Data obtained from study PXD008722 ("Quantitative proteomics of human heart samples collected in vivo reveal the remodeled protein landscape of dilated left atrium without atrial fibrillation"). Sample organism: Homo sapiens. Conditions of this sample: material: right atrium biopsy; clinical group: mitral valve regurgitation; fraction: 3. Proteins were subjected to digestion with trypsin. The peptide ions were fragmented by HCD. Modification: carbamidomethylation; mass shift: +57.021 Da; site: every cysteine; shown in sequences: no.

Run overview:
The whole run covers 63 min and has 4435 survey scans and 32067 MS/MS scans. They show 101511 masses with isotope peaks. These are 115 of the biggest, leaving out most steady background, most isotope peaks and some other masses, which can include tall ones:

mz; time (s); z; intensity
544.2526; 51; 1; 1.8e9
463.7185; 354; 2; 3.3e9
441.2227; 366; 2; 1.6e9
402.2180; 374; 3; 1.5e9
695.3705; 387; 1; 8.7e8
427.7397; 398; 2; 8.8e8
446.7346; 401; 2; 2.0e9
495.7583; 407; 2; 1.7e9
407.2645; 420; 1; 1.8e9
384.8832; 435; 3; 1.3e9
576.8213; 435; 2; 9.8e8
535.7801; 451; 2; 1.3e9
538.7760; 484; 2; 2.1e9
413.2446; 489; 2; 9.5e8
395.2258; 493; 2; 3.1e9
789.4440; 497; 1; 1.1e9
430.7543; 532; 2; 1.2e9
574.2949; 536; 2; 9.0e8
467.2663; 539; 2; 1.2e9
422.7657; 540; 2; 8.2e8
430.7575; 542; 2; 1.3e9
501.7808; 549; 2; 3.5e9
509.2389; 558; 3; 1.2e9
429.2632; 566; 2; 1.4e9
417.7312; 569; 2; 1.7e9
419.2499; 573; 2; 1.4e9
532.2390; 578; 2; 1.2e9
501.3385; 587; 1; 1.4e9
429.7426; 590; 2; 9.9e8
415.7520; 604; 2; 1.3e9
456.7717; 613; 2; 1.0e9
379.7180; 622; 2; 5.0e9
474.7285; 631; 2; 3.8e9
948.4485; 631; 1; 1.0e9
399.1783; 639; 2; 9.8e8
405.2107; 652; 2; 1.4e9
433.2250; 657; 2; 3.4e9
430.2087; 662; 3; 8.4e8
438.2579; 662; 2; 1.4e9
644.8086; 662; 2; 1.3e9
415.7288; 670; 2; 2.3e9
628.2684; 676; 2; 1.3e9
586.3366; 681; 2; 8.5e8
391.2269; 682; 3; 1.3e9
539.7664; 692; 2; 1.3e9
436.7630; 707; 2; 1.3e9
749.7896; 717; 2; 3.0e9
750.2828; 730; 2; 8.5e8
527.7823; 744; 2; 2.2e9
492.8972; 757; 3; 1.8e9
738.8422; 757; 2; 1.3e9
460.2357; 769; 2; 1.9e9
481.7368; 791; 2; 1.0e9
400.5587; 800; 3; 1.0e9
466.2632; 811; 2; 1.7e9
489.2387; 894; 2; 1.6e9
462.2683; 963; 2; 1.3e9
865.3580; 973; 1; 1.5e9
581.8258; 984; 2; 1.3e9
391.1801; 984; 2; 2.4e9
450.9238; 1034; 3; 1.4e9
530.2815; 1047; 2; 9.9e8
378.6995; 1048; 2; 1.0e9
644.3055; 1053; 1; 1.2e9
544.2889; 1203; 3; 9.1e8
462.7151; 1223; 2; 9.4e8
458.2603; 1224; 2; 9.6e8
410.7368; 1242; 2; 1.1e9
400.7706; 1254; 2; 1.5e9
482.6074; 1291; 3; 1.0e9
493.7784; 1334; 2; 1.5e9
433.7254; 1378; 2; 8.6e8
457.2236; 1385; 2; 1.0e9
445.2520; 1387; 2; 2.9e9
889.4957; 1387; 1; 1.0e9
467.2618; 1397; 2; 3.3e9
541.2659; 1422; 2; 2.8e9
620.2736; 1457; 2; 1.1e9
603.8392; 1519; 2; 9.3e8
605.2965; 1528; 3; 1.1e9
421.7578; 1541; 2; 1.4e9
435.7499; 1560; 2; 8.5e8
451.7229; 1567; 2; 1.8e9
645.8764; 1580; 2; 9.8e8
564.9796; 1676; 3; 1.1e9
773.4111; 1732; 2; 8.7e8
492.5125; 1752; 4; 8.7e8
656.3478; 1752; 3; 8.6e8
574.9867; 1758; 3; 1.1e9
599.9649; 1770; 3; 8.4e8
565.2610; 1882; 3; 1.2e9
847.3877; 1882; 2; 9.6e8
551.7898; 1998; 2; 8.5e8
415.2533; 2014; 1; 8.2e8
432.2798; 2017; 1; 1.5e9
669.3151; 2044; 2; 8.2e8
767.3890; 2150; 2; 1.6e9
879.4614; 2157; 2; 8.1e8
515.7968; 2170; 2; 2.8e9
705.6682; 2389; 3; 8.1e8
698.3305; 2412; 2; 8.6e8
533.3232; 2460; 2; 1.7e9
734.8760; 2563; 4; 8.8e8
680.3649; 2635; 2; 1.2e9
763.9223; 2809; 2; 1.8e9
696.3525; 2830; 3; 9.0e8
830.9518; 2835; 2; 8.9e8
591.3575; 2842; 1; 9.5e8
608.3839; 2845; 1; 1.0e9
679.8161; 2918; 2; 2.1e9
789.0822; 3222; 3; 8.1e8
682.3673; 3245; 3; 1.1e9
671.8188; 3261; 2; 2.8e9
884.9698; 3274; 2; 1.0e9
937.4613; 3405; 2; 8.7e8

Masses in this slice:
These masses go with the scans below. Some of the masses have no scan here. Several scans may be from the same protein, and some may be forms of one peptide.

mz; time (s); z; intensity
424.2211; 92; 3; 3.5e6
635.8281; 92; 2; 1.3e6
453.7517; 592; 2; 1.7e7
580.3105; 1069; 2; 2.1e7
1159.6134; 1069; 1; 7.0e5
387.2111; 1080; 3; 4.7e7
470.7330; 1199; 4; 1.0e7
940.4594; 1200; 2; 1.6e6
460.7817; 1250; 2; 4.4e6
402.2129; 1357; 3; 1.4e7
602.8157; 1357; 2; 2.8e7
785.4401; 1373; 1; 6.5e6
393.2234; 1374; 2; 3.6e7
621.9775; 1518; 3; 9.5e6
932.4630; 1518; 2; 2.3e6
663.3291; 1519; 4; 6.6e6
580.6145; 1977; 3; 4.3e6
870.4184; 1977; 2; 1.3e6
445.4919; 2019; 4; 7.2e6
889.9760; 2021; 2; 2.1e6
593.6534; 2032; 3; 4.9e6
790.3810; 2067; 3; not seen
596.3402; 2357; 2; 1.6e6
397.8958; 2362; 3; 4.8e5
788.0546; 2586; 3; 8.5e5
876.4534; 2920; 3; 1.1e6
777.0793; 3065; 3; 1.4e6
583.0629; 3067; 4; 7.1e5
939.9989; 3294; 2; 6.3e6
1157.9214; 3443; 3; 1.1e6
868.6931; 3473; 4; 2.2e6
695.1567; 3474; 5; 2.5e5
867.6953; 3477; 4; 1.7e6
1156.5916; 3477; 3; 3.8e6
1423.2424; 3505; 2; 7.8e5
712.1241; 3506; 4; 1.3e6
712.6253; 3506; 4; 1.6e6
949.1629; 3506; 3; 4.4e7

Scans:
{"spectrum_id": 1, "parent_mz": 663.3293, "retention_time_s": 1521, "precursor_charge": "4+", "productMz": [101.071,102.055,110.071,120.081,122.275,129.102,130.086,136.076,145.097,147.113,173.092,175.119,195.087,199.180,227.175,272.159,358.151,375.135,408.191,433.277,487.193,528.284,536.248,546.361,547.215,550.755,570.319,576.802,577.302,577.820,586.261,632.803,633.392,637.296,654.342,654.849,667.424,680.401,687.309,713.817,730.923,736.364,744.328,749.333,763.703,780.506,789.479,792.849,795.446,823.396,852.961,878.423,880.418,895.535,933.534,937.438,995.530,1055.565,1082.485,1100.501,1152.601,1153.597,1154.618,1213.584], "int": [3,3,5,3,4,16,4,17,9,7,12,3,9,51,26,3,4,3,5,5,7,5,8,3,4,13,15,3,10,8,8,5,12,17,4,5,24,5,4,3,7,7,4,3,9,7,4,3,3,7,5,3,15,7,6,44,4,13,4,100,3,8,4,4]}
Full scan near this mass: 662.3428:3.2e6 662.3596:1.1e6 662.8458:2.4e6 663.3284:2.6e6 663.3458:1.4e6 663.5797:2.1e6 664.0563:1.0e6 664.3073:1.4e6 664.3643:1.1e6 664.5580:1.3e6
Annotated peaks: {"1100.50": "b22-H2O++", "136.08": "Imm-Y", "129.10": "y1-H2O", "633.39": "y6", "195.09": "b2", "145.10": "y4+++", "586.26": "b5", "730.92": "y15++", "147.11": "y1", "487.19": "b4", "933.53": "y10", "433.28": "y4", "852.96": "y17++", "680.40": "y14++", "110.07": "Imm-H", "687.31": "b6", "358.15": "b3", "130.09": "y1-NH3", "789.48": "y8", "744.33": "b7", "795.45": "y16++", "102.06": "Imm-E", "272.16": "int. SLA", "546.36": "y5", "101.07": "Imm-Q"}
Shortlist:
1) GHYEVTGSDDETGKLQGSGVSLASKK: 0.99
Source protein: Neuroblast differentiation-associated protein AHNAK (AHNAK, Q09666)
Apparently also in the isolation window: IIYGGSVTGATCK, charge 2, m/z 663.84; its peaks: b2 227.18, y3 408.19, y5 536.25, y6 637.30, y7 736.36, y8 823.40, y9 880.42, y10 937.44, y12 1213.58

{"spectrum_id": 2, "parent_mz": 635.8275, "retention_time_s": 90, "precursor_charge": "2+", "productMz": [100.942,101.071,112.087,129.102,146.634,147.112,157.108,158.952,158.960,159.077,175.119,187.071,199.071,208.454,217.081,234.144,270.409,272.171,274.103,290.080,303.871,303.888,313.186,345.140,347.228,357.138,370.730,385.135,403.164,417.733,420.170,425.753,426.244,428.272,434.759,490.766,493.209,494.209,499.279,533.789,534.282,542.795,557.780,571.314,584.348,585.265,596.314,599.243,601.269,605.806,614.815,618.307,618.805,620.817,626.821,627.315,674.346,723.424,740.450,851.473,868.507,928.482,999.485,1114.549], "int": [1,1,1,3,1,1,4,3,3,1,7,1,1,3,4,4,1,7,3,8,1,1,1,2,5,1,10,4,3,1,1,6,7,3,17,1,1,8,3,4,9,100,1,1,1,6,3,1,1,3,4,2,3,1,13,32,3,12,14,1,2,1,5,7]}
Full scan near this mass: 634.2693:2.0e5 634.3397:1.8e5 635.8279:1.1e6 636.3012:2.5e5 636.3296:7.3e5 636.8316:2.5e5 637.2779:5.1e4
Annotated peaks: {"542.80": "y9++", "627.32": "prec-NH3++", "434.76": "y7++", "740.45": "y6", "626.82": "prec-H2O++", "723.42": "y6-NH3", "370.73": "y6++", "534.28": "y9-NH3++", "175.12": "y1", "426.24": "y7-NH3++", "272.17": "y2", "425.75": "y7-H2O++", "999.49": "b9", "533.79": "y9-H2O++", "385.14": "b4-H2O", "217.08": "int. SE", "157.11": "y1-H2O", "428.27": "y3", "499.28": "y8++", "274.10": "b3", "345.14": "int. SEQ", "868.51": "y7", "159.08": "a2", "313.19": "int. PSK", "112.09": "Imm-R-NH3", "187.07": "b2", "490.77": "y8-NH3++", "199.07": "int. SE-H2O", "101.07": "Imm-Q"}
Shortlist:
1) ADSEQPSKRPR: 0.99
Source protein: Deoxynucleoside triphosphate triphosphohydrolase SAMHD1 (SAMHD1, Q9Y3Z3)

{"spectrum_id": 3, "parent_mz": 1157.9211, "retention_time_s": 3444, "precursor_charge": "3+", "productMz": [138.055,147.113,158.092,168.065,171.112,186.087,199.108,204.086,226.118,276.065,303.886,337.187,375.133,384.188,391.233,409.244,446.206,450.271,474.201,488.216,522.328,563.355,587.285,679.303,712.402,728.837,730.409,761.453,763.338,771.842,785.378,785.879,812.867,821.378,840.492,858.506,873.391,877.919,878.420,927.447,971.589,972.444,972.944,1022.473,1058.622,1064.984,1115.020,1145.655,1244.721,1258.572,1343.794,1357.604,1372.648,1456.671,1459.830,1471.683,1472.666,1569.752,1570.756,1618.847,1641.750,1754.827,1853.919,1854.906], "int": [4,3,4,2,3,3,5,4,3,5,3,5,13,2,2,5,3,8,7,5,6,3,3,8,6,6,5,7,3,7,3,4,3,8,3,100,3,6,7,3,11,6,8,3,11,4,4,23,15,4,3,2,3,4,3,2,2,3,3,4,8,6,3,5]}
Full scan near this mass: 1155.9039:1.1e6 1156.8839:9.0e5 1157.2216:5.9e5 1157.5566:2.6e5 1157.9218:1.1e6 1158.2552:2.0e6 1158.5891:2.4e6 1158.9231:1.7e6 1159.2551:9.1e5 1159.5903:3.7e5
Annotated peaks: {"858.51": "y7", "1145.66": "y10", "1244.72": "y11", "375.13": "int. VCD", "1058.62": "y9", "971.59": "y8", "450.27": "y3", "821.38": "b15++", "1641.75": "b15", "474.20": "int. VCDV", "878.42": "b16++ 13C", "761.45": "y6", "771.84": "b14++", "522.33": "int. PPTII", "712.40": "int. PPTIIW(kyn)", "877.92": "b16++", "1754.83": "b16", "276.07": "int. CD", "199.11": "int. PT", "337.19": "y2", "409.24": "int. LPPT", "488.22": "int. IVCD", "158.09": "a2", "1064.98": "b19++", "1618.85": "y14", "186.09": "b2", "812.87": "b15-NH3++", "1343.79": "y12", "840.49": "y7-H2O", "763.34": "b14-NH3++", "927.45": "b17++", "147.11": "y1", "226.12": "int. PQ", "171.11": "int. AV", "563.36": "y4", "384.19": "b4"}
Shortlist:
1) NAPTPQEFREGEDAVIVCDVVSSLPPTIIW(kyn)K: 0.90
Source protein: Neural cell adhesion molecule 1 (NCAM1, P13591)

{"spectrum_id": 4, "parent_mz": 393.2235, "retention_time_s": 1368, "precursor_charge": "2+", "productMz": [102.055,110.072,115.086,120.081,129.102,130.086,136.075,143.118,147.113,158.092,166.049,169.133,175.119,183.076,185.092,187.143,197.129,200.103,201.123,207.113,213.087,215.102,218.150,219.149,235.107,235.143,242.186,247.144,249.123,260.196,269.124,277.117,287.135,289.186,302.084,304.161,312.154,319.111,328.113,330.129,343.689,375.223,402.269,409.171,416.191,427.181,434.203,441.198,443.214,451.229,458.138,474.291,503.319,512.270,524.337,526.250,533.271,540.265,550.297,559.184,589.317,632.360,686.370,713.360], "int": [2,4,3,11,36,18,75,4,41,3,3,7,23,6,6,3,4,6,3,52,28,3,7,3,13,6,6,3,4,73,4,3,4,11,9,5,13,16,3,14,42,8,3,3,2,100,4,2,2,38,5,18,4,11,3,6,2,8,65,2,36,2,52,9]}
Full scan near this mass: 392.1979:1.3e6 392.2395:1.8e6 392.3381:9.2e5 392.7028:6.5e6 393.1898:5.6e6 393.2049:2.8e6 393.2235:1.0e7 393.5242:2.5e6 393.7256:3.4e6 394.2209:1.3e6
Annotated peaks: {"427.18": "int. PDVD", "260.20": "y2", "686.37": "y6", "343.69": "y6++", "147.11": "y1", "589.32": "y5", "129.10": "y1-H2O", "474.29": "y4", "130.09": "y1-NH3", "330.13": "int. DVD", "312.15": "b3", "540.27": "int. PDVDI", "375.22": "y3", "169.13": "a2", "526.25": "b5", "242.19": "y2-H2O", "197.13": "b2", "443.21": "int. DVDI"}
Shortlist:
1) VPDVDIK: 0.99
Source protein: Neuroblast differentiation-associated protein AHNAK (AHNAK, Q09666) (or a close relative)

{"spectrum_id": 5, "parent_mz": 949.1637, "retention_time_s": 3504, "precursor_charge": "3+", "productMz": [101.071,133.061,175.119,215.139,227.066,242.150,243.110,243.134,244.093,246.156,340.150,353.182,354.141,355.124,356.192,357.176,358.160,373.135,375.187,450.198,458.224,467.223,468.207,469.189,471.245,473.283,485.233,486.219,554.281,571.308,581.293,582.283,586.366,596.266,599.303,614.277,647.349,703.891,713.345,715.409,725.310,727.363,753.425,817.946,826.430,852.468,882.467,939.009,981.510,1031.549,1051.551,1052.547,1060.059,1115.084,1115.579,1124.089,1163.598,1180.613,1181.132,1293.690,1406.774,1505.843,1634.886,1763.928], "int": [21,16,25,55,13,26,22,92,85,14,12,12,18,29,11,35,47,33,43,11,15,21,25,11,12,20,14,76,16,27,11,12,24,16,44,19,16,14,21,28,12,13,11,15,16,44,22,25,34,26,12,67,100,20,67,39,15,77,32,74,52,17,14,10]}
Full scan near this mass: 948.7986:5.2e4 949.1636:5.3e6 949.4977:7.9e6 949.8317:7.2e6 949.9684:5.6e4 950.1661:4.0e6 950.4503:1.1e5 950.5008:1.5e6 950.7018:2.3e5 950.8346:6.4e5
Annotated peaks: {"1060.06": "y19++", "243.13": "b2", "244.09": "int. DQ", "1180.61": "y10", "486.22": "b4", "1293.69": "y11", "1052.55": "y9", "1115.58": "y20-NH3++", "215.14": "a2", "1406.77": "y12", "358.16": "b3", "852.47": "y7", "599.30": "b5", "1124.09": "y20++", "357.18": "int. DQL", "981.51": "y8", "373.14": "int. EDQ", "355.12": "int. EDQ-H2O", "715.41": "y6", "571.31": "a5", "1031.55": "y18++", "242.15": "int. QL", "939.01": "y16++", "468.21": "b4-H2O", "175.12": "y1", "586.37": "y5", "882.47": "y15++", "243.11": "int. QGG", "101.07": "Imm-Q", "473.28": "y4", "1115.08": "y20-H2O++", "1505.84": "y13", "647.35": "y11++", "817.95": "y14++", "458.22": "a4", "246.16": "y2", "485.23": "int. DQLQ", "1634.89": "y14", "703.89": "y12++", "727.36": "b6", "471.25": "int. LEEV", "1051.55": "y19-NH3++", "340.15": "b3-H2O", "582.28": "b5-NH3", "753.43": "y13++", "581.29": "b5-H2O", "469.19": "b4-NH3", "356.19": "int. LQGG", "1763.93": "y15"}
Shortlist:
1) LEDQLQGGQLEEVILQAEHELNLAR: 0.99
Source protein: NADH dehydrogenase [ubiquinone] 1 alpha subcomplex subunit 5 (NDUFA5, Q16718)

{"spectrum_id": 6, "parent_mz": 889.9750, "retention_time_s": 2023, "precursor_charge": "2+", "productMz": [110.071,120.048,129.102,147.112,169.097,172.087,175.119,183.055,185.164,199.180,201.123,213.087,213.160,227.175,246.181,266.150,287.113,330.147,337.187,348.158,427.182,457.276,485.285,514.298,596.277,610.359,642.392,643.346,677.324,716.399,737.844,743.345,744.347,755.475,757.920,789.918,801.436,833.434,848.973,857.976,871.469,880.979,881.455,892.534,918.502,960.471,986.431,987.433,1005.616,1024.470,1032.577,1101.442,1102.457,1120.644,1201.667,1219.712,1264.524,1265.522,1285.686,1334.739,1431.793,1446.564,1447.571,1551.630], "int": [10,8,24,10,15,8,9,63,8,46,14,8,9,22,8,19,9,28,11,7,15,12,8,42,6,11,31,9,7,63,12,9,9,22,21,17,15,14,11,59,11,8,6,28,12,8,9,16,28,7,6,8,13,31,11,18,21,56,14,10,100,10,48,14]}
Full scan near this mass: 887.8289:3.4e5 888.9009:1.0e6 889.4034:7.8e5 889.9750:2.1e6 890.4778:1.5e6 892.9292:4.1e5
Annotated peaks: {"1431.79": "y13", "716.40": "y13++", "857.98": "prec-CH4SO++", "514.30": "y5", "642.39": "y6", "1120.64": "y10", "330.15": "b3-H2O", "892.53": "y8", "1005.62": "y9", "129.10": "y1-H2O", "755.48": "y7", "757.92": "y14-CH4SO++", "1219.71": "y11", "789.92": "y14++", "801.44": "y15-CH4SO++", "427.18": "int. PDVD", "833.43": "y15++", "201.12": "b2", "457.28": "y4", "610.36": "y11++", "147.11": "y1", "1334.74": "y12", "110.07": "Imm-H", "960.47": "b9-CH4SO", "213.09": "int. PD", "246.18": "y2", "348.16": "b3", "1024.47": "b9", "677.32": "int. PDVDLH", "881.46": "prec-NH3++"}
Shortlist:
1) ISM(ox)PDVDLHLKGPNVK: 0.99
Source protein: Neuroblast differentiation-associated protein AHNAK (AHNAK, Q09666)

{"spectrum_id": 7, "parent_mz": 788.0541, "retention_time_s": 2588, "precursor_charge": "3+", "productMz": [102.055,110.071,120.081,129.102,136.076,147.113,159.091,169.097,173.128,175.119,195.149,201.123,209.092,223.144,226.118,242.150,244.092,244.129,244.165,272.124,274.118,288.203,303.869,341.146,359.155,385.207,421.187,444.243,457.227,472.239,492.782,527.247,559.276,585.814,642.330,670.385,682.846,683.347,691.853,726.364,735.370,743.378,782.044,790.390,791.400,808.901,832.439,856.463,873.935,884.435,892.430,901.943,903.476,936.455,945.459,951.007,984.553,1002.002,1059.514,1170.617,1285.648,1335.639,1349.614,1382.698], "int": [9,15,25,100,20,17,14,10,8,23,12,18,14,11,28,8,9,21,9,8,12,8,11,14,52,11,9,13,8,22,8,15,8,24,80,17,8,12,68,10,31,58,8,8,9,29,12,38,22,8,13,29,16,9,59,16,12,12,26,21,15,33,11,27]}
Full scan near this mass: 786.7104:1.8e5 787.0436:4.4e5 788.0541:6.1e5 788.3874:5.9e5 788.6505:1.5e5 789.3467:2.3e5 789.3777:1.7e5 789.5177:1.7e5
Annotated peaks: {"642.33": "y5", "691.85": "y12++", "945.46": "y16++", "743.38": "y6", "359.16": "b3", "856.46": "y7", "735.37": "y13++", "808.90": "y14++", "901.94": "y15++", "226.12": "b2-H2O", "1382.70": "y12", "1059.51": "y18++", "120.08": "Imm-F", "585.81": "y10++", "175.12": "y1", "472.24": "b4", "244.13": "b2", "1170.62": "y10", "201.12": "int. IS", "527.25": "int. PN(deam)GEK", "1285.65": "y11", "341.15": "b3-H2O", "159.09": "Imm-W", "444.24": "a4", "984.55": "y8", "1002.00": "y17++", "274.12": "int. SW", "683.35": "y12-NH3++", "102.06": "Imm-E", "421.19": "int. SWF", "936.46": "y16-H2O++", "492.78": "y8++", "782.04": "prec-NH3+++", "173.13": "int. IS-CO", "559.28": "b5", "682.85": "y12-H2O++"}
Shortlist:
1) DKDISWFSPN(deam)GEKLTPNQQR isolated at M+1: 0.90
Source protein: Neural cell adhesion molecule 1 (NCAM1, P13591)

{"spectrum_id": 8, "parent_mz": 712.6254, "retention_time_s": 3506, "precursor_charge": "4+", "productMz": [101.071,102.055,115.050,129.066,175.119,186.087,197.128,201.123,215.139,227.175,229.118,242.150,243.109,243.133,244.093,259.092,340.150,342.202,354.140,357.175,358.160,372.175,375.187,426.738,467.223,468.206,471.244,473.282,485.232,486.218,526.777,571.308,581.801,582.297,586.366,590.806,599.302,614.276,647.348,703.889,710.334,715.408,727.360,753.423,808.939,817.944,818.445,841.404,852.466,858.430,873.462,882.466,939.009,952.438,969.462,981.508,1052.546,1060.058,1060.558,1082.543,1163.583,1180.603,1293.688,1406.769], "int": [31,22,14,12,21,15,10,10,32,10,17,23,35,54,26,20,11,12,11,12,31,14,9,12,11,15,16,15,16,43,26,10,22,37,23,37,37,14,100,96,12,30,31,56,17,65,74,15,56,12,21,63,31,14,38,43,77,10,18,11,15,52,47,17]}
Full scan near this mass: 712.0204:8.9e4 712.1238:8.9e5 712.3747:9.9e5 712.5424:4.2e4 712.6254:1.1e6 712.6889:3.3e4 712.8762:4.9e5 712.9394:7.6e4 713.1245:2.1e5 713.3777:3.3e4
Annotated peaks: {"647.35": "y11++", "703.89": "y12++", "1052.55": "y9", "818.45": "y14++ 13C", "817.94": "y14++", "882.47": "y15++", "852.47": "y7", "753.42": "y13++", "243.13": "b2", "1180.60": "y10", "1293.69": "y11", "981.51": "y8", "486.22": "b4", "969.46": "b9", "599.30": "b5", "582.30": "y10-NH3++", "590.81": "y10++", "243.11": "int. QGG", "215.14": "a2", "939.01": "y16++", "101.07": "Imm-Q", "727.36": "b6", "358.16": "b3", "715.41": "y6", "526.78": "y9++", "244.09": "int. DQ", "586.37": "y5", "242.15": "int. QL", "102.06": "Imm-E", "581.80": "y10-H2O++", "873.46": "y15-H2O++", "175.12": "y1", "259.09": "int. EE", "1060.56": "y19++ 13C", "229.12": "int. EV", "808.94": "y14-H2O++", "1406.77": "y12", "485.23": "int. DQLQ", "471.24": "int. LEEV", "473.28": "y4", "1163.58": "y10-NH3", "841.40": "b8", "186.09": "int. QG", "468.21": "b4-H2O", "372.18": "int. LEE", "952.44": "b9-NH3", "115.05": "int. GG", "357.18": "int. DQL", "710.33": "b6-NH3", "342.20": "int. EVI", "426.74": "y7++", "340.15": "b3-H2O", "1082.54": "b10", "201.12": "int. EV-CO", "227.18": "int. IL", "571.31": "a5", "1060.06": "y19++"}
Shortlist:
1) LEDQLQGGQLEEVILQAEHELNLAR isolated at M+2: 0.99
Source protein: NADH dehydrogenase [ubiquinone] 1 alpha subcomplex subunit 5 (NDUFA5, Q16718)

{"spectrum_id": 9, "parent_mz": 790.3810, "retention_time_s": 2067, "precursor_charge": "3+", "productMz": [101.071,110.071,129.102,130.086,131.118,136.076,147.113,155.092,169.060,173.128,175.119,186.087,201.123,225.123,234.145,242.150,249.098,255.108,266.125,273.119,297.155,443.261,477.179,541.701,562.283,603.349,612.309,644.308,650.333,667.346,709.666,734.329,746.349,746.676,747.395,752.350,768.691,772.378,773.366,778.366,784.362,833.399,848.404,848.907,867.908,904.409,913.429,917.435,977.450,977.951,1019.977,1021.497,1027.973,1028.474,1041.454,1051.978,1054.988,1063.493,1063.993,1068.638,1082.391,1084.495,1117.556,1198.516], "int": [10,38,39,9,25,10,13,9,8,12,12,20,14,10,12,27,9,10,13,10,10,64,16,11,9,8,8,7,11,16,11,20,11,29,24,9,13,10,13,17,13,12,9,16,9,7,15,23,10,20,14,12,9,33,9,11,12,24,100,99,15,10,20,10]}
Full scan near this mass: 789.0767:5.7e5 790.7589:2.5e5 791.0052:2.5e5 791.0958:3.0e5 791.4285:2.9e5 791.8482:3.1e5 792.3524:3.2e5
Annotated peaks: {"1063.99": "y17++ 13C", "1028.47": "y16++ 13C", "242.15": "b2", "1063.49": "y17++", "977.95": "y15++ 13C", "848.91": "y13++ 13C", "784.36": "y12++", "175.12": "y1", "1054.99": "y17-NH3++", "977.45": "y15++", "225.12": "b2-NH3", "136.08": "Imm-Y", "101.07": "Imm-Q", "848.40": "y13++", "1027.97": "y16++", "904.41": "y14-NH3++"}
Shortlist:
1) LQATEEKEEMEELQAYNRR isolated at M+2: 0.90
Source protein: Adenylate cyclase type 5 (ADCY5, O95622)

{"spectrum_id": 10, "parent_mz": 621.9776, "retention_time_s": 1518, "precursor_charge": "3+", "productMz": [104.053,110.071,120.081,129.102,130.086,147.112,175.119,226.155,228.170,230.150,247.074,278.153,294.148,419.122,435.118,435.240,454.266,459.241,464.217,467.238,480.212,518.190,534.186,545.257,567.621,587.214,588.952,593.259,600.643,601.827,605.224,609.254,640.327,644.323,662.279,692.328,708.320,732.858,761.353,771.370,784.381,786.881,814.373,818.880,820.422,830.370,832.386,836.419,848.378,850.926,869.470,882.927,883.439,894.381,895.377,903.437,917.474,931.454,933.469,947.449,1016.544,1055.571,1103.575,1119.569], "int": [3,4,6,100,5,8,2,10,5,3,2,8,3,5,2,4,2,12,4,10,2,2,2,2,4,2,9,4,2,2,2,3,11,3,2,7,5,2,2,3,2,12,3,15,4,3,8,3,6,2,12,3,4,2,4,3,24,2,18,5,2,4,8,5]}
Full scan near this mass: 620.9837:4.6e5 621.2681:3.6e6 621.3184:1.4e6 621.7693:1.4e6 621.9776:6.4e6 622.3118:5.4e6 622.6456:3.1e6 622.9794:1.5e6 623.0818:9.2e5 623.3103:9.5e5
Annotated peaks: {"129.10": "y1-H2O", "917.47": "y8", "818.88": "y15++", "786.88": "y15-CH4SO++", "459.24": "y8++", "640.33": "int. PKVEGE", "588.95": "y16+++", "147.11": "y1", "278.15": "y2", "1103.58": "y10", "692.33": "y6", "848.38": "b8", "228.17": "b2", "947.45": "b9", "130.09": "y1-NH3", "593.26": "y5", "820.42": "y7", "464.22": "y4", "830.37": "b8-H2O", "104.05": "Imm-M", "882.93": "y16++", "761.35": "b7", "850.93": "y16-CH4SO++", "662.28": "b6", "1016.54": "y9", "435.12": "int. GDM(ox)D", "784.38": "b8-CH4SO", "600.64": "prec-CH4SO+++", "454.27": "int. PKVE", "601.83": "y11++", "732.86": "y13++"}
Shortlist:
1) VKGDM(ox)DVSVPKVEGEMK: 0.99
Source protein: Neuroblast differentiation-associated protein AHNAK (AHNAK, Q09666)

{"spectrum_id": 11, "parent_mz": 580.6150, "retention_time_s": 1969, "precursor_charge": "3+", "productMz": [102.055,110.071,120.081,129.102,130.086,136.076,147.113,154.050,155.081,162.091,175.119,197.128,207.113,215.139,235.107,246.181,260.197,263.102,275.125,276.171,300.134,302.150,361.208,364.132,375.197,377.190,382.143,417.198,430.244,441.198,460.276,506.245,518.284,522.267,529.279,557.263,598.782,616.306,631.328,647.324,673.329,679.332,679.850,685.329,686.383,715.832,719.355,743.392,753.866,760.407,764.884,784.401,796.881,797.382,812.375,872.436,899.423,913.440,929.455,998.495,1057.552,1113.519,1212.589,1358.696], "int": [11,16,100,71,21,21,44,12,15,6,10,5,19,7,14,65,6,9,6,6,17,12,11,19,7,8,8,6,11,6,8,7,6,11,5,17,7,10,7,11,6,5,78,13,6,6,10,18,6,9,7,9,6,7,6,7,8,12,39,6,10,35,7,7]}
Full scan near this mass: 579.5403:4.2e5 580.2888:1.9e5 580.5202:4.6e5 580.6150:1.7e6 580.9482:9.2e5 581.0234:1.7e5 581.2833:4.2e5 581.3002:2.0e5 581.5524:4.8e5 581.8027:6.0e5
Annotated peaks: {"120.08": "Imm-F", "679.85": "y13++", "129.10": "y1-H2O", "246.18": "y2", "147.11": "y1", "929.46": "y9", "130.09": "y1-NH3", "364.13": "b3-H2O", "207.11": "a2", "743.39": "y7", "155.08": "int. PG", "235.11": "b2", "302.15": "int. PGF", "361.21": "y3", "430.24": "int. PGFK", "102.06": "Imm-E", "1057.55": "y10", "616.31": "int. PGFKGE", "382.14": "b3", "460.28": "y4", "764.88": "y15-CH4SO++", "872.44": "y8", "1358.70": "y13", "631.33": "y12++", "797.38": "y15++ 13C", "796.88": "y15++", "441.20": "int. PEVD", "276.17": "int. FK", "529.28": "y10++"}
Shortlist:
1) FSM(ox)PGFKGEGPEVDVK: 0.99
Source protein: Neuroblast differentiation-associated protein AHNAK (AHNAK, Q09666)

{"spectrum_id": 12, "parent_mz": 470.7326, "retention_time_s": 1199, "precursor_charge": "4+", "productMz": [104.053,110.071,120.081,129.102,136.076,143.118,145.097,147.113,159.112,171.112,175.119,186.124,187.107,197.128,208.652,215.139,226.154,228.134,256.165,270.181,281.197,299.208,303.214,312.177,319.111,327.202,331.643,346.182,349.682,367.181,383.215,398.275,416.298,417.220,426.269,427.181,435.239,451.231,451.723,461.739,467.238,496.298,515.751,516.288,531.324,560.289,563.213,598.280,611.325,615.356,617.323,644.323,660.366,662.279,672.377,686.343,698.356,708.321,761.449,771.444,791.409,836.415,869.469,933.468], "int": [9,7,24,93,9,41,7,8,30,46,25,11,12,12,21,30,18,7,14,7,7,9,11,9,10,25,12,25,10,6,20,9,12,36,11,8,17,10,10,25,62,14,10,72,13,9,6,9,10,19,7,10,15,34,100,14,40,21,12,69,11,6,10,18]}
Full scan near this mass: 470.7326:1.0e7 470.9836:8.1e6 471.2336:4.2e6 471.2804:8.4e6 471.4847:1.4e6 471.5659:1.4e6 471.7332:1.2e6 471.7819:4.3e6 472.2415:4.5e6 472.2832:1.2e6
Against scan 10, the neutral mass is about 15.99 Da heavier. Recurring here: scan 10's b6 and y1. Moved by the same mass, divided by the ion's charge: that scan's y6 to 708.32, y7 to 836.42, y8 to 933.47, y8++ to 467.24.
Annotated peaks: {"129.10": "y1-H2O", "467.24": "y8++", "662.28": "b6", "708.32": "y6", "933.47": "y8", "435.24": "y8-CH4SO++", "331.64": "b6++", "869.47": "y8-CH4SO", "644.32": "y6-CH4SO", "560.29": "y10++", "104.05": "Imm-M", "598.28": "b6-CH4SO", "147.11": "y1", "836.42": "y7"}
Shortlist:
1) VKGDM(ox)DVSVPKVEGEM(ox)K: 0.90
Source protein: Neuroblast differentiation-associated protein AHNAK (AHNAK, Q09666)

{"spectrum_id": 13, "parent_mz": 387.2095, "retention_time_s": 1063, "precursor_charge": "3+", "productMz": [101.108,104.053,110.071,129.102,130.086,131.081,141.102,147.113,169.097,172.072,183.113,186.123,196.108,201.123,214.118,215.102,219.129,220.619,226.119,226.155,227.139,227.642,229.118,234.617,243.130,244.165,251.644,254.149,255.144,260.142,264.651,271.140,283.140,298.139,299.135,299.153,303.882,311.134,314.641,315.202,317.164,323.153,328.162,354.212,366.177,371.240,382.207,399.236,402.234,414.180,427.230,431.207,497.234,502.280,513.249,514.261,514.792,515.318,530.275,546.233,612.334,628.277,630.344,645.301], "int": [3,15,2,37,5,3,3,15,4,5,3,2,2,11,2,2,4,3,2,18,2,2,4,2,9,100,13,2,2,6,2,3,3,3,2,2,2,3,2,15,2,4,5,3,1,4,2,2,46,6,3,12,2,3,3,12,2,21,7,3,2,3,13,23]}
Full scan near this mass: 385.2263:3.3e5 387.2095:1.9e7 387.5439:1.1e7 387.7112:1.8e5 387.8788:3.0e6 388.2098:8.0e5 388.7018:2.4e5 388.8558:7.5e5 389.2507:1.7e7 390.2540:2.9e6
Annotated peaks: {"244.17": "y2", "402.23": "y4", "129.10": "y1-H2O", "645.30": "b6", "515.32": "y5", "226.16": "y2-H2O", "315.20": "y3", "104.05": "Imm-M", "147.11": "y1", "630.34": "y6", "431.21": "b4", "201.12": "int. IS", "530.28": "b5", "260.14": "b2", "414.18": "b4-NH3", "172.07": "int. GN", "130.09": "y1-NH3", "169.10": "int. AP", "323.15": "b6++", "229.12": "int. DI", "502.28": "a5", "101.11": "Imm-K", "271.14": "int. GNV", "183.11": "int. IS-H2O", "141.10": "int. AP-CO", "628.28": "b6-NH3", "513.25": "b5-NH3", "399.24": "int. KGNV", "612.33": "y6-H2O", "514.79": "y10++", "214.12": "int. NV", "299.15": "b3-H2O", "186.12": "int. KG", "317.16": "b3", "215.10": "int. VD", "227.14": "y2-NH3", "314.64": "b6-NH3++"}
Shortlist:
1) MKGNVDISAPK: 0.99
Source protein: Neuroblast differentiation-associated protein AHNAK (AHNAK, Q09666)

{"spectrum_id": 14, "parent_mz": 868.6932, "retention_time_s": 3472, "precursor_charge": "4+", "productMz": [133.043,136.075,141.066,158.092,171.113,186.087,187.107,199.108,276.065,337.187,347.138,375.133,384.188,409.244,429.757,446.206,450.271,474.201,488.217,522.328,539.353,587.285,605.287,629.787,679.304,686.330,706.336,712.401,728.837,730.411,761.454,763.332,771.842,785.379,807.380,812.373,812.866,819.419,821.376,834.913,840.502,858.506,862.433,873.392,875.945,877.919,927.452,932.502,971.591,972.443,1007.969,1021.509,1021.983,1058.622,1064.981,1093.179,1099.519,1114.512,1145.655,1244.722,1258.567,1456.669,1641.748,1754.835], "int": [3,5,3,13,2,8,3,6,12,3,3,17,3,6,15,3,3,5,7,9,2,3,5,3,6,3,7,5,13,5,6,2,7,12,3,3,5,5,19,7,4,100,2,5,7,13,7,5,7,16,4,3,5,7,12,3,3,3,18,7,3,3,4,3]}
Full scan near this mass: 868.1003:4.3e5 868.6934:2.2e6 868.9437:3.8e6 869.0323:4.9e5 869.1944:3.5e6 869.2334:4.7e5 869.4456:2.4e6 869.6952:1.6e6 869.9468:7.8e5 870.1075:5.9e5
The same neutral mass as scan 3, in a different charge state and at about the same time. Recurring here: scan 3's y2, y3, y6, y7, y8, y9, y10 and y11.
Annotated peaks: {"858.51": "y7", "821.38": "b15++", "1145.66": "y10", "375.13": "int. VCD", "429.76": "y7++", "158.09": "a2", "877.92": "b16++", "1064.98": "b19++", "276.07": "int. CD", "522.33": "int. PPTII", "186.09": "b2", "488.22": "int. IVCD", "1058.62": "y9", "971.59": "y8", "927.45": "b17++", "771.84": "b14++", "1244.72": "y11", "409.24": "int. LPPT", "761.45": "y6", "199.11": "int. PT", "605.29": "b11-H2O++", "474.20": "int. VCDV", "712.40": "int. PPTIIW(kyn)", "812.87": "b15-NH3++", "1641.75": "b15", "840.50": "y7-H2O", "1114.51": "b20++", "337.19": "y2", "187.11": "int. VS", "450.27": "y3", "133.04": "Imm-C(cam)", "1754.84": "b16", "384.19": "b4", "812.37": "b15-H2O++", "763.33": "b14-NH3++", "171.11": "int. AV"}
Shortlist:
1) NAPTPQEFREGEDAVIVCDVVSSLPPTIIW(kyn)K: 0.90
Source protein: Neural cell adhesion molecule 1 (NCAM1, P13591)

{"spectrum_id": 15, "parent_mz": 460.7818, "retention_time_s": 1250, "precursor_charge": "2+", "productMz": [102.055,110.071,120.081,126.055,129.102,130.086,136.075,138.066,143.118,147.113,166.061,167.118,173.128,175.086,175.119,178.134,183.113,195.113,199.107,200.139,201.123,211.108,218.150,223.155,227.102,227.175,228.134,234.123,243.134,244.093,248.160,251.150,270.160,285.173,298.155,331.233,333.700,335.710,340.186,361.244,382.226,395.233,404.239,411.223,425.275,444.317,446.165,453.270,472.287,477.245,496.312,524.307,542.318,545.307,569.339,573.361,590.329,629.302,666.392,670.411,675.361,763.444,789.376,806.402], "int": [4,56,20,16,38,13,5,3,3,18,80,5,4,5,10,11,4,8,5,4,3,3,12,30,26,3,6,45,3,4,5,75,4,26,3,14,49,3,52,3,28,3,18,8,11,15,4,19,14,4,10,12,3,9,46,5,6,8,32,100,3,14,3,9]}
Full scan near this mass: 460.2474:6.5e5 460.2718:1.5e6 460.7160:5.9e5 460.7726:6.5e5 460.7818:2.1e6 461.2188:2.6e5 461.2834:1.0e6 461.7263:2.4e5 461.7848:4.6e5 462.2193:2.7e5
Annotated peaks: {"670.41": "y6", "251.15": "b2", "110.07": "Imm-H", "340.19": "int. PEL", "129.10": "y1-H2O", "223.16": "a2", "453.27": "int. PELL", "147.11": "y1", "404.24": "y7++", "444.32": "y4", "331.23": "y3", "130.09": "y1-NH3", "524.31": "int. PELLA", "218.15": "y2", "590.33": "b5", "573.36": "y5", "102.06": "Imm-E", "200.14": "y2-H2O", "477.25": "b4", "335.71": "y6++", "395.23": "y7-H2O++", "201.12": "y2-NH3"}
Shortlist:
1) IHPELLAK: 0.99
Source protein: Core histone macro-H2A.1 (MACROH2A1, O75367) (or a close relative)

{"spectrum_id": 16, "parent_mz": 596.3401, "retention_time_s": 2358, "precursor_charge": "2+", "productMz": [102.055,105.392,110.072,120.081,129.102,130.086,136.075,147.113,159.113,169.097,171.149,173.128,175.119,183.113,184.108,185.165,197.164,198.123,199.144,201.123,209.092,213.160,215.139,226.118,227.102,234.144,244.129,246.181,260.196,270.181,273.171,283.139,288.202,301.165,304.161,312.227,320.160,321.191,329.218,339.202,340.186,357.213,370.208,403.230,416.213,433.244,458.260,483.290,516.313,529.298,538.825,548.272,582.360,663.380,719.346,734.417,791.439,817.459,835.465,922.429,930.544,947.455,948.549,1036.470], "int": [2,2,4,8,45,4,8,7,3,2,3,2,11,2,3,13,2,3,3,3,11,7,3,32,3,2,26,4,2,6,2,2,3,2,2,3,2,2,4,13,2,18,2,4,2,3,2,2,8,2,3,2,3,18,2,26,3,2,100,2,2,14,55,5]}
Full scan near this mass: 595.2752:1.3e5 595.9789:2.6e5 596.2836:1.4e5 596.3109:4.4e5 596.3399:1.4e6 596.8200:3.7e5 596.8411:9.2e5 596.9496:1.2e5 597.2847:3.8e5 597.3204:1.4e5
Annotated peaks: {"835.47": "y7", "948.55": "y8", "226.12": "b2-H2O", "734.42": "y6", "244.13": "b2", "357.21": "b3", "663.38": "y5", "339.20": "b3-H2O", "185.17": "int. IV-CO", "175.12": "y1", "120.08": "Imm-F", "516.31": "y4", "213.16": "int. IV", "329.22": "a3", "403.23": "y3", "215.14": "int. IT", "538.83": "y9++", "227.10": "b2-NH3", "433.24": "int. ITAF", "529.30": "b5", "340.19": "b3-NH3", "304.16": "y2", "930.54": "y8-H2O", "458.26": "b4", "320.16": "int. TAF", "817.46": "y7-H2O", "102.06": "Imm-E"}
Shortlist:
1) DKITAFIVER: 0.99
Source protein: Complex I assembly factor ACAD9, mitochondrial (ACAD9, Q9H845)

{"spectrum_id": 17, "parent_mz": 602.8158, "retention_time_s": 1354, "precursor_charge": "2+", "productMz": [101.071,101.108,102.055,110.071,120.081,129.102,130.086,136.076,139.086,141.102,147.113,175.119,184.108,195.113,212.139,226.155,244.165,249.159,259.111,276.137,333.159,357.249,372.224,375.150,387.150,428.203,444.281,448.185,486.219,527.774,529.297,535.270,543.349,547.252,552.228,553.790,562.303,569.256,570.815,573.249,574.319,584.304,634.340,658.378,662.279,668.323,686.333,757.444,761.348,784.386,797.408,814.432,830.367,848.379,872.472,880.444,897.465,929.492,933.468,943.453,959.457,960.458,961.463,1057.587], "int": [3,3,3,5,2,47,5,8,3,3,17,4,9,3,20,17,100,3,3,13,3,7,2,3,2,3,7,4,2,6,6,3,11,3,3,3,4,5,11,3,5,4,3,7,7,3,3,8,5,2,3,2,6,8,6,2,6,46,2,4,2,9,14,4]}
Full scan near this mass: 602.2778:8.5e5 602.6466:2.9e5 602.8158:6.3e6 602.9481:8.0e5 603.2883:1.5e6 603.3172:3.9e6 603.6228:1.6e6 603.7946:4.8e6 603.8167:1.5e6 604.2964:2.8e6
Annotated peaks: {"244.17": "y2", "129.10": "y1-H2O", "929.49": "y9", "212.14": "b2-CH4SO", "226.16": "y2-H2O", "147.11": "y1", "961.46": "b9", "276.14": "b2", "570.82": "prec-CH4SO++", "543.35": "y5", "757.44": "y7", "848.38": "b8", "444.28": "y4", "658.38": "y6", "357.25": "y3", "662.28": "b6", "872.47": "y8", "897.47": "b9-CH4SO", "529.30": "y10++", "830.37": "b8-H2O", "761.35": "b7", "130.09": "y1-NH3", "1057.59": "y10", "448.19": "b4", "943.45": "b9-H2O", "547.25": "b5", "101.11": "Imm-K", "333.16": "b3", "259.11": "b2-NH3", "933.47": "a9", "784.39": "b8-CH4SO", "387.15": "int. GDVD"}
Shortlist:
1) M(ox)KGDVDVSLPK: 0.99
Source protein: Neuroblast differentiation-associated protein AHNAK (AHNAK, Q09666)

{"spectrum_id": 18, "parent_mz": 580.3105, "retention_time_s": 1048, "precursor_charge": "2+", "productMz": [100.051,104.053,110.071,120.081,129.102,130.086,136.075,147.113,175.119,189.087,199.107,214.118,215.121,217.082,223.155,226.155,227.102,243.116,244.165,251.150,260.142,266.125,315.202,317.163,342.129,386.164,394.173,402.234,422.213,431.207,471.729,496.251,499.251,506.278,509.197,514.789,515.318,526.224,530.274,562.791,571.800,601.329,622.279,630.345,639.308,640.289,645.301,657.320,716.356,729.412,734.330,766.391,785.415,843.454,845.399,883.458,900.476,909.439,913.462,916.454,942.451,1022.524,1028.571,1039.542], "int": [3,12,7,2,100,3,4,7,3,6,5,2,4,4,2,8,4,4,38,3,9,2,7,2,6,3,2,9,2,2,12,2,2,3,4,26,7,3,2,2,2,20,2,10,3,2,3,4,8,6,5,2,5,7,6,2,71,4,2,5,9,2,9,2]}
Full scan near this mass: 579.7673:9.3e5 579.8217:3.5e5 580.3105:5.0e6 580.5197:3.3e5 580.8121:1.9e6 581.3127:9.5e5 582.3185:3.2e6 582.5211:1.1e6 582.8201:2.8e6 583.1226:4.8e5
The same neutral mass as scan 13, in a different charge state and at about the same time. Shared peaks include scan 13's b6, y1, y2, y3, y4, y5, y6 and y10++.
Annotated peaks: {"129.10": "y1-H2O", "900.48": "y9", "244.17": "y2", "514.79": "y10++", "104.05": "Imm-M", "630.35": "y6", "260.14": "b2", "402.23": "y4", "1028.57": "y10", "226.16": "y2-H2O", "315.20": "y3", "147.11": "y1", "843.45": "y8", "515.32": "y5", "729.41": "y7", "916.45": "b9", "243.12": "b2-NH3", "506.28": "y10-NH3++", "130.09": "y1-NH3", "645.30": "b6", "386.16": "int. GNVD", "317.16": "b3", "214.12": "int. NV", "530.27": "b5", "571.80": "prec-NH3++", "431.21": "b4", "883.46": "y9-NH3"}
Shortlist:
1) MKGNVDISAPK: 0.99
Source protein: Neuroblast differentiation-associated protein AHNAK (AHNAK, Q09666)

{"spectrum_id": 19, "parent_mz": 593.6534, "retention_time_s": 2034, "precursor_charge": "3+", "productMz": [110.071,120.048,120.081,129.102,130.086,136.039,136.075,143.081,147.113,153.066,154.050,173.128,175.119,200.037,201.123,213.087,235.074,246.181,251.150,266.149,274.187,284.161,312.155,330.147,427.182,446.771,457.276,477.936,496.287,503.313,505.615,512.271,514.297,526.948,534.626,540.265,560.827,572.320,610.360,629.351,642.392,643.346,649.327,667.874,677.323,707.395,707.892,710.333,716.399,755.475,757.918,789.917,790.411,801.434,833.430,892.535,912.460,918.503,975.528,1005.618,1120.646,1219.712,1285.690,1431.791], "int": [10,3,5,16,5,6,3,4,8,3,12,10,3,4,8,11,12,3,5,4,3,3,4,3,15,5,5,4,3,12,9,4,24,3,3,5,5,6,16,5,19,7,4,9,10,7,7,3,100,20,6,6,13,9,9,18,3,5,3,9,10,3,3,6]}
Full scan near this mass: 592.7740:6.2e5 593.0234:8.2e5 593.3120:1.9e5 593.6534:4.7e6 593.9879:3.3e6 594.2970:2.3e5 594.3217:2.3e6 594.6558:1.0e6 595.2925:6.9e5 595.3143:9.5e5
The same neutral mass as scan 6, at another charge and at about the same time. Shared peaks include that scan's y9, y10, y11, y11++, y13, y13++, y14++ and y15++.
Annotated peaks: {"716.40": "y13++", "514.30": "y5", "755.48": "y7", "642.39": "y6", "892.54": "y8", "610.36": "y11++", "129.10": "y1-H2O", "427.18": "int. PDVD", "235.07": "int. SM(ox)", "503.31": "y9++", "213.09": "int. PD", "677.32": "int. PDVDLH", "1120.65": "y10", "173.13": "a2", "110.07": "Imm-H", "667.87": "y12++", "801.43": "y15-CH4SO++", "833.43": "y15++", "1005.62": "y9", "201.12": "b2", "147.11": "y1", "707.89": "y13-NH3++", "707.40": "y13-H2O++", "1431.79": "y13", "757.92": "y14-CH4SO++", "789.92": "y14++", "572.32": "prec-CH4SO+++", "251.15": "int. LH", "540.27": "int. PDVDL", "446.77": "y8++", "130.09": "y1-NH3", "457.28": "y4", "560.83": "y10++", "477.94": "y13+++", "312.16": "int. PDV", "330.15": "b3-H2O", "1219.71": "y11", "246.18": "y2", "710.33": "b7-CH4SO", "284.16": "b3-CH4SO", "526.95": "y14+++"}
Shortlist:
1) ISM(ox)PDVDLHLKGPNVK: 0.99
Source protein: Neuroblast differentiation-associated protein AHNAK (AHNAK, Q09666)

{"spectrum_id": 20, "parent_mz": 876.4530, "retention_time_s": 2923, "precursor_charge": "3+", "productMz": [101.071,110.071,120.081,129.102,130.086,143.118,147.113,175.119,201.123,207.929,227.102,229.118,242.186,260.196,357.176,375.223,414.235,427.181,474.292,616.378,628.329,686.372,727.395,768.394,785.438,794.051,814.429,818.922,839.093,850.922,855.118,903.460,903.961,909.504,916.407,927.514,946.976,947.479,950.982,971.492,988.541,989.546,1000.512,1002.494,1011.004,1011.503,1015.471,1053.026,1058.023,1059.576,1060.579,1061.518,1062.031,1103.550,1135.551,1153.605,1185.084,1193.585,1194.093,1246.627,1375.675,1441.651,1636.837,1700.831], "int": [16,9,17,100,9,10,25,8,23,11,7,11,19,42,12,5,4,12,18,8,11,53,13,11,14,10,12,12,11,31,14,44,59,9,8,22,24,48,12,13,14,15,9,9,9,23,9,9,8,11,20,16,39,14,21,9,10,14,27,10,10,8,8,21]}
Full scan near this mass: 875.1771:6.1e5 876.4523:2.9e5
Compared with scan 4, the neutral mass is about 1841.90 Da heavier. Recurring here: scan 4's y1, y2, y3, y4 and y6.
Annotated peaks: {"129.10": "y1-H2O", "686.37": "y6", "260.20": "y2", "850.92": "y15++", "1194.09": "y22++ 13C", "147.11": "y1", "1011.50": "b19-NH3++", "927.51": "b9", "1700.83": "y15", "1060.58": "y9", "242.19": "b2", "474.29": "y4", "1193.59": "y22++", "855.12": "prec-CH4SO+++", "785.44": "y7", "727.40": "b7", "971.49": "b18++", "950.98": "y17++", "427.18": "int. PDVD", "814.43": "b8", "818.92": "y15-CH4SO++", "628.33": "b6", "1375.68": "y12", "1246.63": "y11", "1185.08": "y22-NH3++", "1153.61": "b11", "130.09": "y1-NH3", "909.50": "b9-H2O", "1011.00": "b19-H2O++", "1000.51": "y18++", "1058.02": "y19++", "1636.84": "y15-CH4SO", "375.22": "y3", "414.24": "b4"}
Shortlist:
1) LKGDVDVSLPEVEGEM(ox)KVPDVDIK: 0.99
Source protein: Neuroblast differentiation-associated protein AHNAK (AHNAK, Q09666)

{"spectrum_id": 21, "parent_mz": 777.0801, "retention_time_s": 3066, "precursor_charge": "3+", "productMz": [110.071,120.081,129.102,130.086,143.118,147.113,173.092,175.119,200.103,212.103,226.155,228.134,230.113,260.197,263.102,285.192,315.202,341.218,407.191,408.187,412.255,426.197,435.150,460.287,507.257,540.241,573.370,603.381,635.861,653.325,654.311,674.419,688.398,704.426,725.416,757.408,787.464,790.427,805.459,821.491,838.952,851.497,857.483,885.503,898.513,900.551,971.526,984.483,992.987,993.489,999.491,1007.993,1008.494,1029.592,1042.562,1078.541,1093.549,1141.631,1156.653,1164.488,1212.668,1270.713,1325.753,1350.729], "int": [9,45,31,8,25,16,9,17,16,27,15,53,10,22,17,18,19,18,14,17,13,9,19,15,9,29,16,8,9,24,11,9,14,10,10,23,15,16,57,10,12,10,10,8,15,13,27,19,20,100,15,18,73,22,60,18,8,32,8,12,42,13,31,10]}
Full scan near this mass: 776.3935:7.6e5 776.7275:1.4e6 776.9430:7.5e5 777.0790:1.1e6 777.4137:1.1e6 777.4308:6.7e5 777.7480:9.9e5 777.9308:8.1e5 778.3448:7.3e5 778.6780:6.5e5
Annotated peaks: {"805.46": "y15++", "120.08": "Imm-F", "129.10": "y1-H2O", "757.41": "y7", "260.20": "y2", "435.15": "b4", "147.11": "y1", "898.51": "y17++", "885.50": "y8", "130.09": "y1-NH3", "1156.65": "y11"}
Shortlist:
1) GDFDVSVPKVEGTLKGPEVDLK: 0.90
Source protein: Neuroblast differentiation-associated protein AHNAK (AHNAK, Q09666)

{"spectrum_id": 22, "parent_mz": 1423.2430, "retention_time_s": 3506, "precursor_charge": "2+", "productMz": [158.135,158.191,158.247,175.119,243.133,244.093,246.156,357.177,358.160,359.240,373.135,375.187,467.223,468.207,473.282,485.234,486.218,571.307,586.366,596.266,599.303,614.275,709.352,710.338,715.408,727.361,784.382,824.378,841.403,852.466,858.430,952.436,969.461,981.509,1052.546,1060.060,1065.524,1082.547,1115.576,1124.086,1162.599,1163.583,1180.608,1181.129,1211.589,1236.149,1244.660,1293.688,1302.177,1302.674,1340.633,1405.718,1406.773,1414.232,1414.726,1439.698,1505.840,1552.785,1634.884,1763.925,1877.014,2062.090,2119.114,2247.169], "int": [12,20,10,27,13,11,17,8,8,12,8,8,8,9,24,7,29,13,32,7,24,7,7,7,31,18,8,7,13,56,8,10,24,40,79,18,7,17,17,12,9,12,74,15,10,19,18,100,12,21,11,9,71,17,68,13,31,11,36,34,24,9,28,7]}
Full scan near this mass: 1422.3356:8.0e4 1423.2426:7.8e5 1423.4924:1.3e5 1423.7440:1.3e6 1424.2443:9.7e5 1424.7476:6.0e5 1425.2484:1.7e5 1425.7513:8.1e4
The same neutral mass as scan 5, at another charge and at about the same time. Recurring here: that scan's y10, y11, y12, y13, y14, y15, y19++ and y20++.
Annotated peaks: {"1293.69": "y11", "1052.55": "y9", "1180.61": "y10", "1406.77": "y12", "1414.73": "prec-NH3++", "852.47": "y7", "981.51": "y8", "1634.88": "y14", "1763.93": "y15", "586.37": "y5", "715.41": "y6", "1505.84": "y13", "486.22": "b4", "2119.11": "y19", "175.12": "y1", "969.46": "b9", "1877.01": "y16", "599.30": "b5", "473.28": "y4", "1302.67": "y23++ 13C", "1236.15": "y22-NH3++", "1244.66": "y22++", "727.36": "b6", "1060.06": "y19++", "1082.55": "b10", "1414.23": "prec-H2O++", "246.16": "y2", "1115.58": "y20-NH3++", "841.40": "b8", "1439.70": "b13", "571.31": "a5", "243.13": "b2", "359.24": "y3", "1124.09": "y20++", "1163.58": "y10-NH3", "1302.18": "y23++", "1340.63": "b12", "244.09": "int. DQ", "1552.79": "b14", "1211.59": "b11", "952.44": "b9-NH3", "468.21": "b4-H2O", "2062.09": "y18", "1162.60": "y10-H2O", "373.14": "int. EDQ", "784.38": "b7", "358.16": "b3", "357.18": "int. DQL", "709.35": "b6-H2O", "1065.52": "b10-NH3", "824.38": "b8-NH3", "2247.17": "y20", "485.23": "int. DQLQ", "710.34": "b6-NH3"}
Shortlist:
1) LEDQLQGGQLEEVILQAEHELNLAR: 0.99
Source protein: NADH dehydrogenase [ubiquinone] 1 alpha subcomplex subunit 5 (NDUFA5, Q16718)

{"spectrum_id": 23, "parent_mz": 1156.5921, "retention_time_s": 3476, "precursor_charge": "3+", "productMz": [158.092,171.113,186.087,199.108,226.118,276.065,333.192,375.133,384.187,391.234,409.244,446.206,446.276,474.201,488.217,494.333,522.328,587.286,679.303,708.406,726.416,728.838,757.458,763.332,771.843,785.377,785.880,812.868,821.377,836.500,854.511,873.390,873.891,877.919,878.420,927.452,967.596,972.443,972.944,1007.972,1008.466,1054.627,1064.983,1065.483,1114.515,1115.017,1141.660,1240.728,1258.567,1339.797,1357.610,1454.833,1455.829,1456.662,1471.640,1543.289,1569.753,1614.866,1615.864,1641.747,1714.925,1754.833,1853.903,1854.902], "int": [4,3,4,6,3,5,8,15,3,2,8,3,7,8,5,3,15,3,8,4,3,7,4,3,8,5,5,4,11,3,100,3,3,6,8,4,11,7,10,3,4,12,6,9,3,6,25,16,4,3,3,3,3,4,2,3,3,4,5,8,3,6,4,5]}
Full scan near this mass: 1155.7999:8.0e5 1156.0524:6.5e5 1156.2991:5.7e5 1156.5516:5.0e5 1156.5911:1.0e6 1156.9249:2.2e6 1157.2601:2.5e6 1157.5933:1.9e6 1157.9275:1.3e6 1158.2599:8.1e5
Relative to scan 3, the neutral mass is about 3.99 Da lighter. The peaks in common include scan 3's b4, b14++, b15, b15++, b16, b16++, b17++ and b19++. Moved by the same mass: scan 3's y2 to 333.19, y3 to 446.28, y6 to 757.46, y7 to 854.51, y8 to 967.60.
Annotated peaks: {"854.51": "y7", "1141.66": "y10", "1240.73": "y11", "375.13": "int. VCD", "522.33": "int. PPTII", "1054.63": "y9", "821.38": "b15++", "967.60": "y8", "1065.48": "b19++ 13C", "1641.75": "b15", "333.19": "y2", "409.24": "int. LPPT", "474.20": "int. VCDV", "771.84": "b14++", "878.42": "b16++ 13C", "446.28": "y3", "199.11": "int. PT", "1754.83": "b16", "877.92": "b16++", "1115.02": "b20++ 13C", "1064.98": "b19++", "488.22": "int. IVCD", "276.07": "int. CD", "1854.90": "b17 13C", "1615.86": "y14 13C", "186.09": "b2", "158.09": "a2", "812.87": "b15-NH3++", "757.46": "y6", "1853.90": "b17", "927.45": "b17++", "1614.87": "y14", "708.41": "int. PPTIIW", "836.50": "y7-H2O", "226.12": "int. PQ", "1455.83": "y13 13C", "171.11": "int. AV", "763.33": "b14-NH3++", "1339.80": "y12", "384.19": "b4", "1454.83": "y13", "1114.52": "b20++", "1471.64": "b13"}
Shortlist:
1) NAPTPQEFREGEDAVIVCDVVSSLPPTIIWK: 0.99
Source protein: Neural cell adhesion molecule 1 (NCAM1, P13591)

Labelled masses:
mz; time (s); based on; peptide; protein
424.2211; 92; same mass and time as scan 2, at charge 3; ADSEQPSKRPR; SAMHD1
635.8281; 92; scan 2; ADSEQPSKRPR; SAMHD1
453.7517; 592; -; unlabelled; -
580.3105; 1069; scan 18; MKGNVDISAPK; AHNAK
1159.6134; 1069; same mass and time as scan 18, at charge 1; MKGNVDISAPK; AHNAK
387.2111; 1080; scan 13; MKGNVDISAPK; AHNAK
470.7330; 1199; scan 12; VKGDM(ox)DVSVPKVEGEM(ox)K; AHNAK
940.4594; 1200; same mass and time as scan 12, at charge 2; VKGDM(ox)DVSVPKVEGEM(ox)K; AHNAK
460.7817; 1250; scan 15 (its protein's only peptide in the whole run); IHPELLAK; MACROH2A1 (or a close relative) (rests on one peptide)
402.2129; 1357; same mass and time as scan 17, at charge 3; M(ox)KGDVDVSLPK; AHNAK
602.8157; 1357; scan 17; M(ox)KGDVDVSLPK; AHNAK
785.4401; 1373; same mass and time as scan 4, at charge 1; VPDVDIK; AHNAK (or a close relative)
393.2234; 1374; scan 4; VPDVDIK; AHNAK (or a close relative)
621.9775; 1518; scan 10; VKGDM(ox)DVSVPKVEGEMK; AHNAK
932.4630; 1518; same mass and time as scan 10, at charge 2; VKGDM(ox)DVSVPKVEGEMK; AHNAK
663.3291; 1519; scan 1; GHYEVTGSDDETGKLQGSGVSLASKK; AHNAK
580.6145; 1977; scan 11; FSM(ox)PGFKGEGPEVDVK; AHNAK
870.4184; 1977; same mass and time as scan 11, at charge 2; FSM(ox)PGFKGEGPEVDVK; AHNAK
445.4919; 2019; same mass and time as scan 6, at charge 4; ISM(ox)PDVDLHLKGPNVK; AHNAK
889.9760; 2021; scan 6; ISM(ox)PDVDLHLKGPNVK; AHNAK
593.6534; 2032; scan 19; ISM(ox)PDVDLHLKGPNVK; AHNAK
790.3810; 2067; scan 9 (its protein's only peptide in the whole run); LQATEEKEEMEELQAYNRR isolated at M+2; ADCY5 (rests on one peptide)
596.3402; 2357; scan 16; DKITAFIVER; ACAD9
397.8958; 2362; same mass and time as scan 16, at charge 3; DKITAFIVER; ACAD9
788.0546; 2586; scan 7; DKDISWFSPN(deam)GEKLTPNQQR isolated at M+1; NCAM1
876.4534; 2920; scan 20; LKGDVDVSLPEVEGEM(ox)KVPDVDIK; AHNAK
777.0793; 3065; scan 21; GDFDVSVPKVEGTLKGPEVDLK; AHNAK
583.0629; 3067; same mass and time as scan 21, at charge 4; GDFDVSVPKVEGTLKGPEVDLK; AHNAK
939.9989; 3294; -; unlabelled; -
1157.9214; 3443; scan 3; NAPTPQEFREGEDAVIVCDVVSSLPPTIIW(kyn)K; NCAM1
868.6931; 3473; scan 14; NAPTPQEFREGEDAVIVCDVVSSLPPTIIW(kyn)K; NCAM1
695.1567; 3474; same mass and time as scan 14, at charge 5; NAPTPQEFREGEDAVIVCDVVSSLPPTIIW(kyn)K; NCAM1
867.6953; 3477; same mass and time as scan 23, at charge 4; NAPTPQEFREGEDAVIVCDVVSSLPPTIIWK; NCAM1
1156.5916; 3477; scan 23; NAPTPQEFREGEDAVIVCDVVSSLPPTIIWK; NCAM1
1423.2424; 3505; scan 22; LEDQLQGGQLEEVILQAEHELNLAR; NDUFA5
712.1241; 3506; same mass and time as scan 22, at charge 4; LEDQLQGGQLEEVILQAEHELNLAR; NDUFA5
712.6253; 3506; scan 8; LEDQLQGGQLEEVILQAEHELNLAR isolated at M+2; NDUFA5
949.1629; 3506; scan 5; LEDQLQGGQLEEVILQAEHELNLAR; NDUFA5

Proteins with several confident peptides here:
- Scans 1, 4, 6, 10, 11, 12, 13, 17, 18, 19, 20 and 21: 9 peptides of Neuroblast differentiation-associated protein AHNAK (AHNAK, Q09666). These scans cover residues 818-833, 1081-1091, 1337-1360, 1390-1405, 1667-1683, 4143-4153, 4865-4886 and 5834-5859 of its 5890 residues. 1 of the peptides could also come from a close relative.
- Scans 3, 7, 14 and 23: 2 peptides of Neural cell adhesion molecule 1 (NCAM1, P13591). These scans cover residues 49-68 and 122-152 of its 858 residues.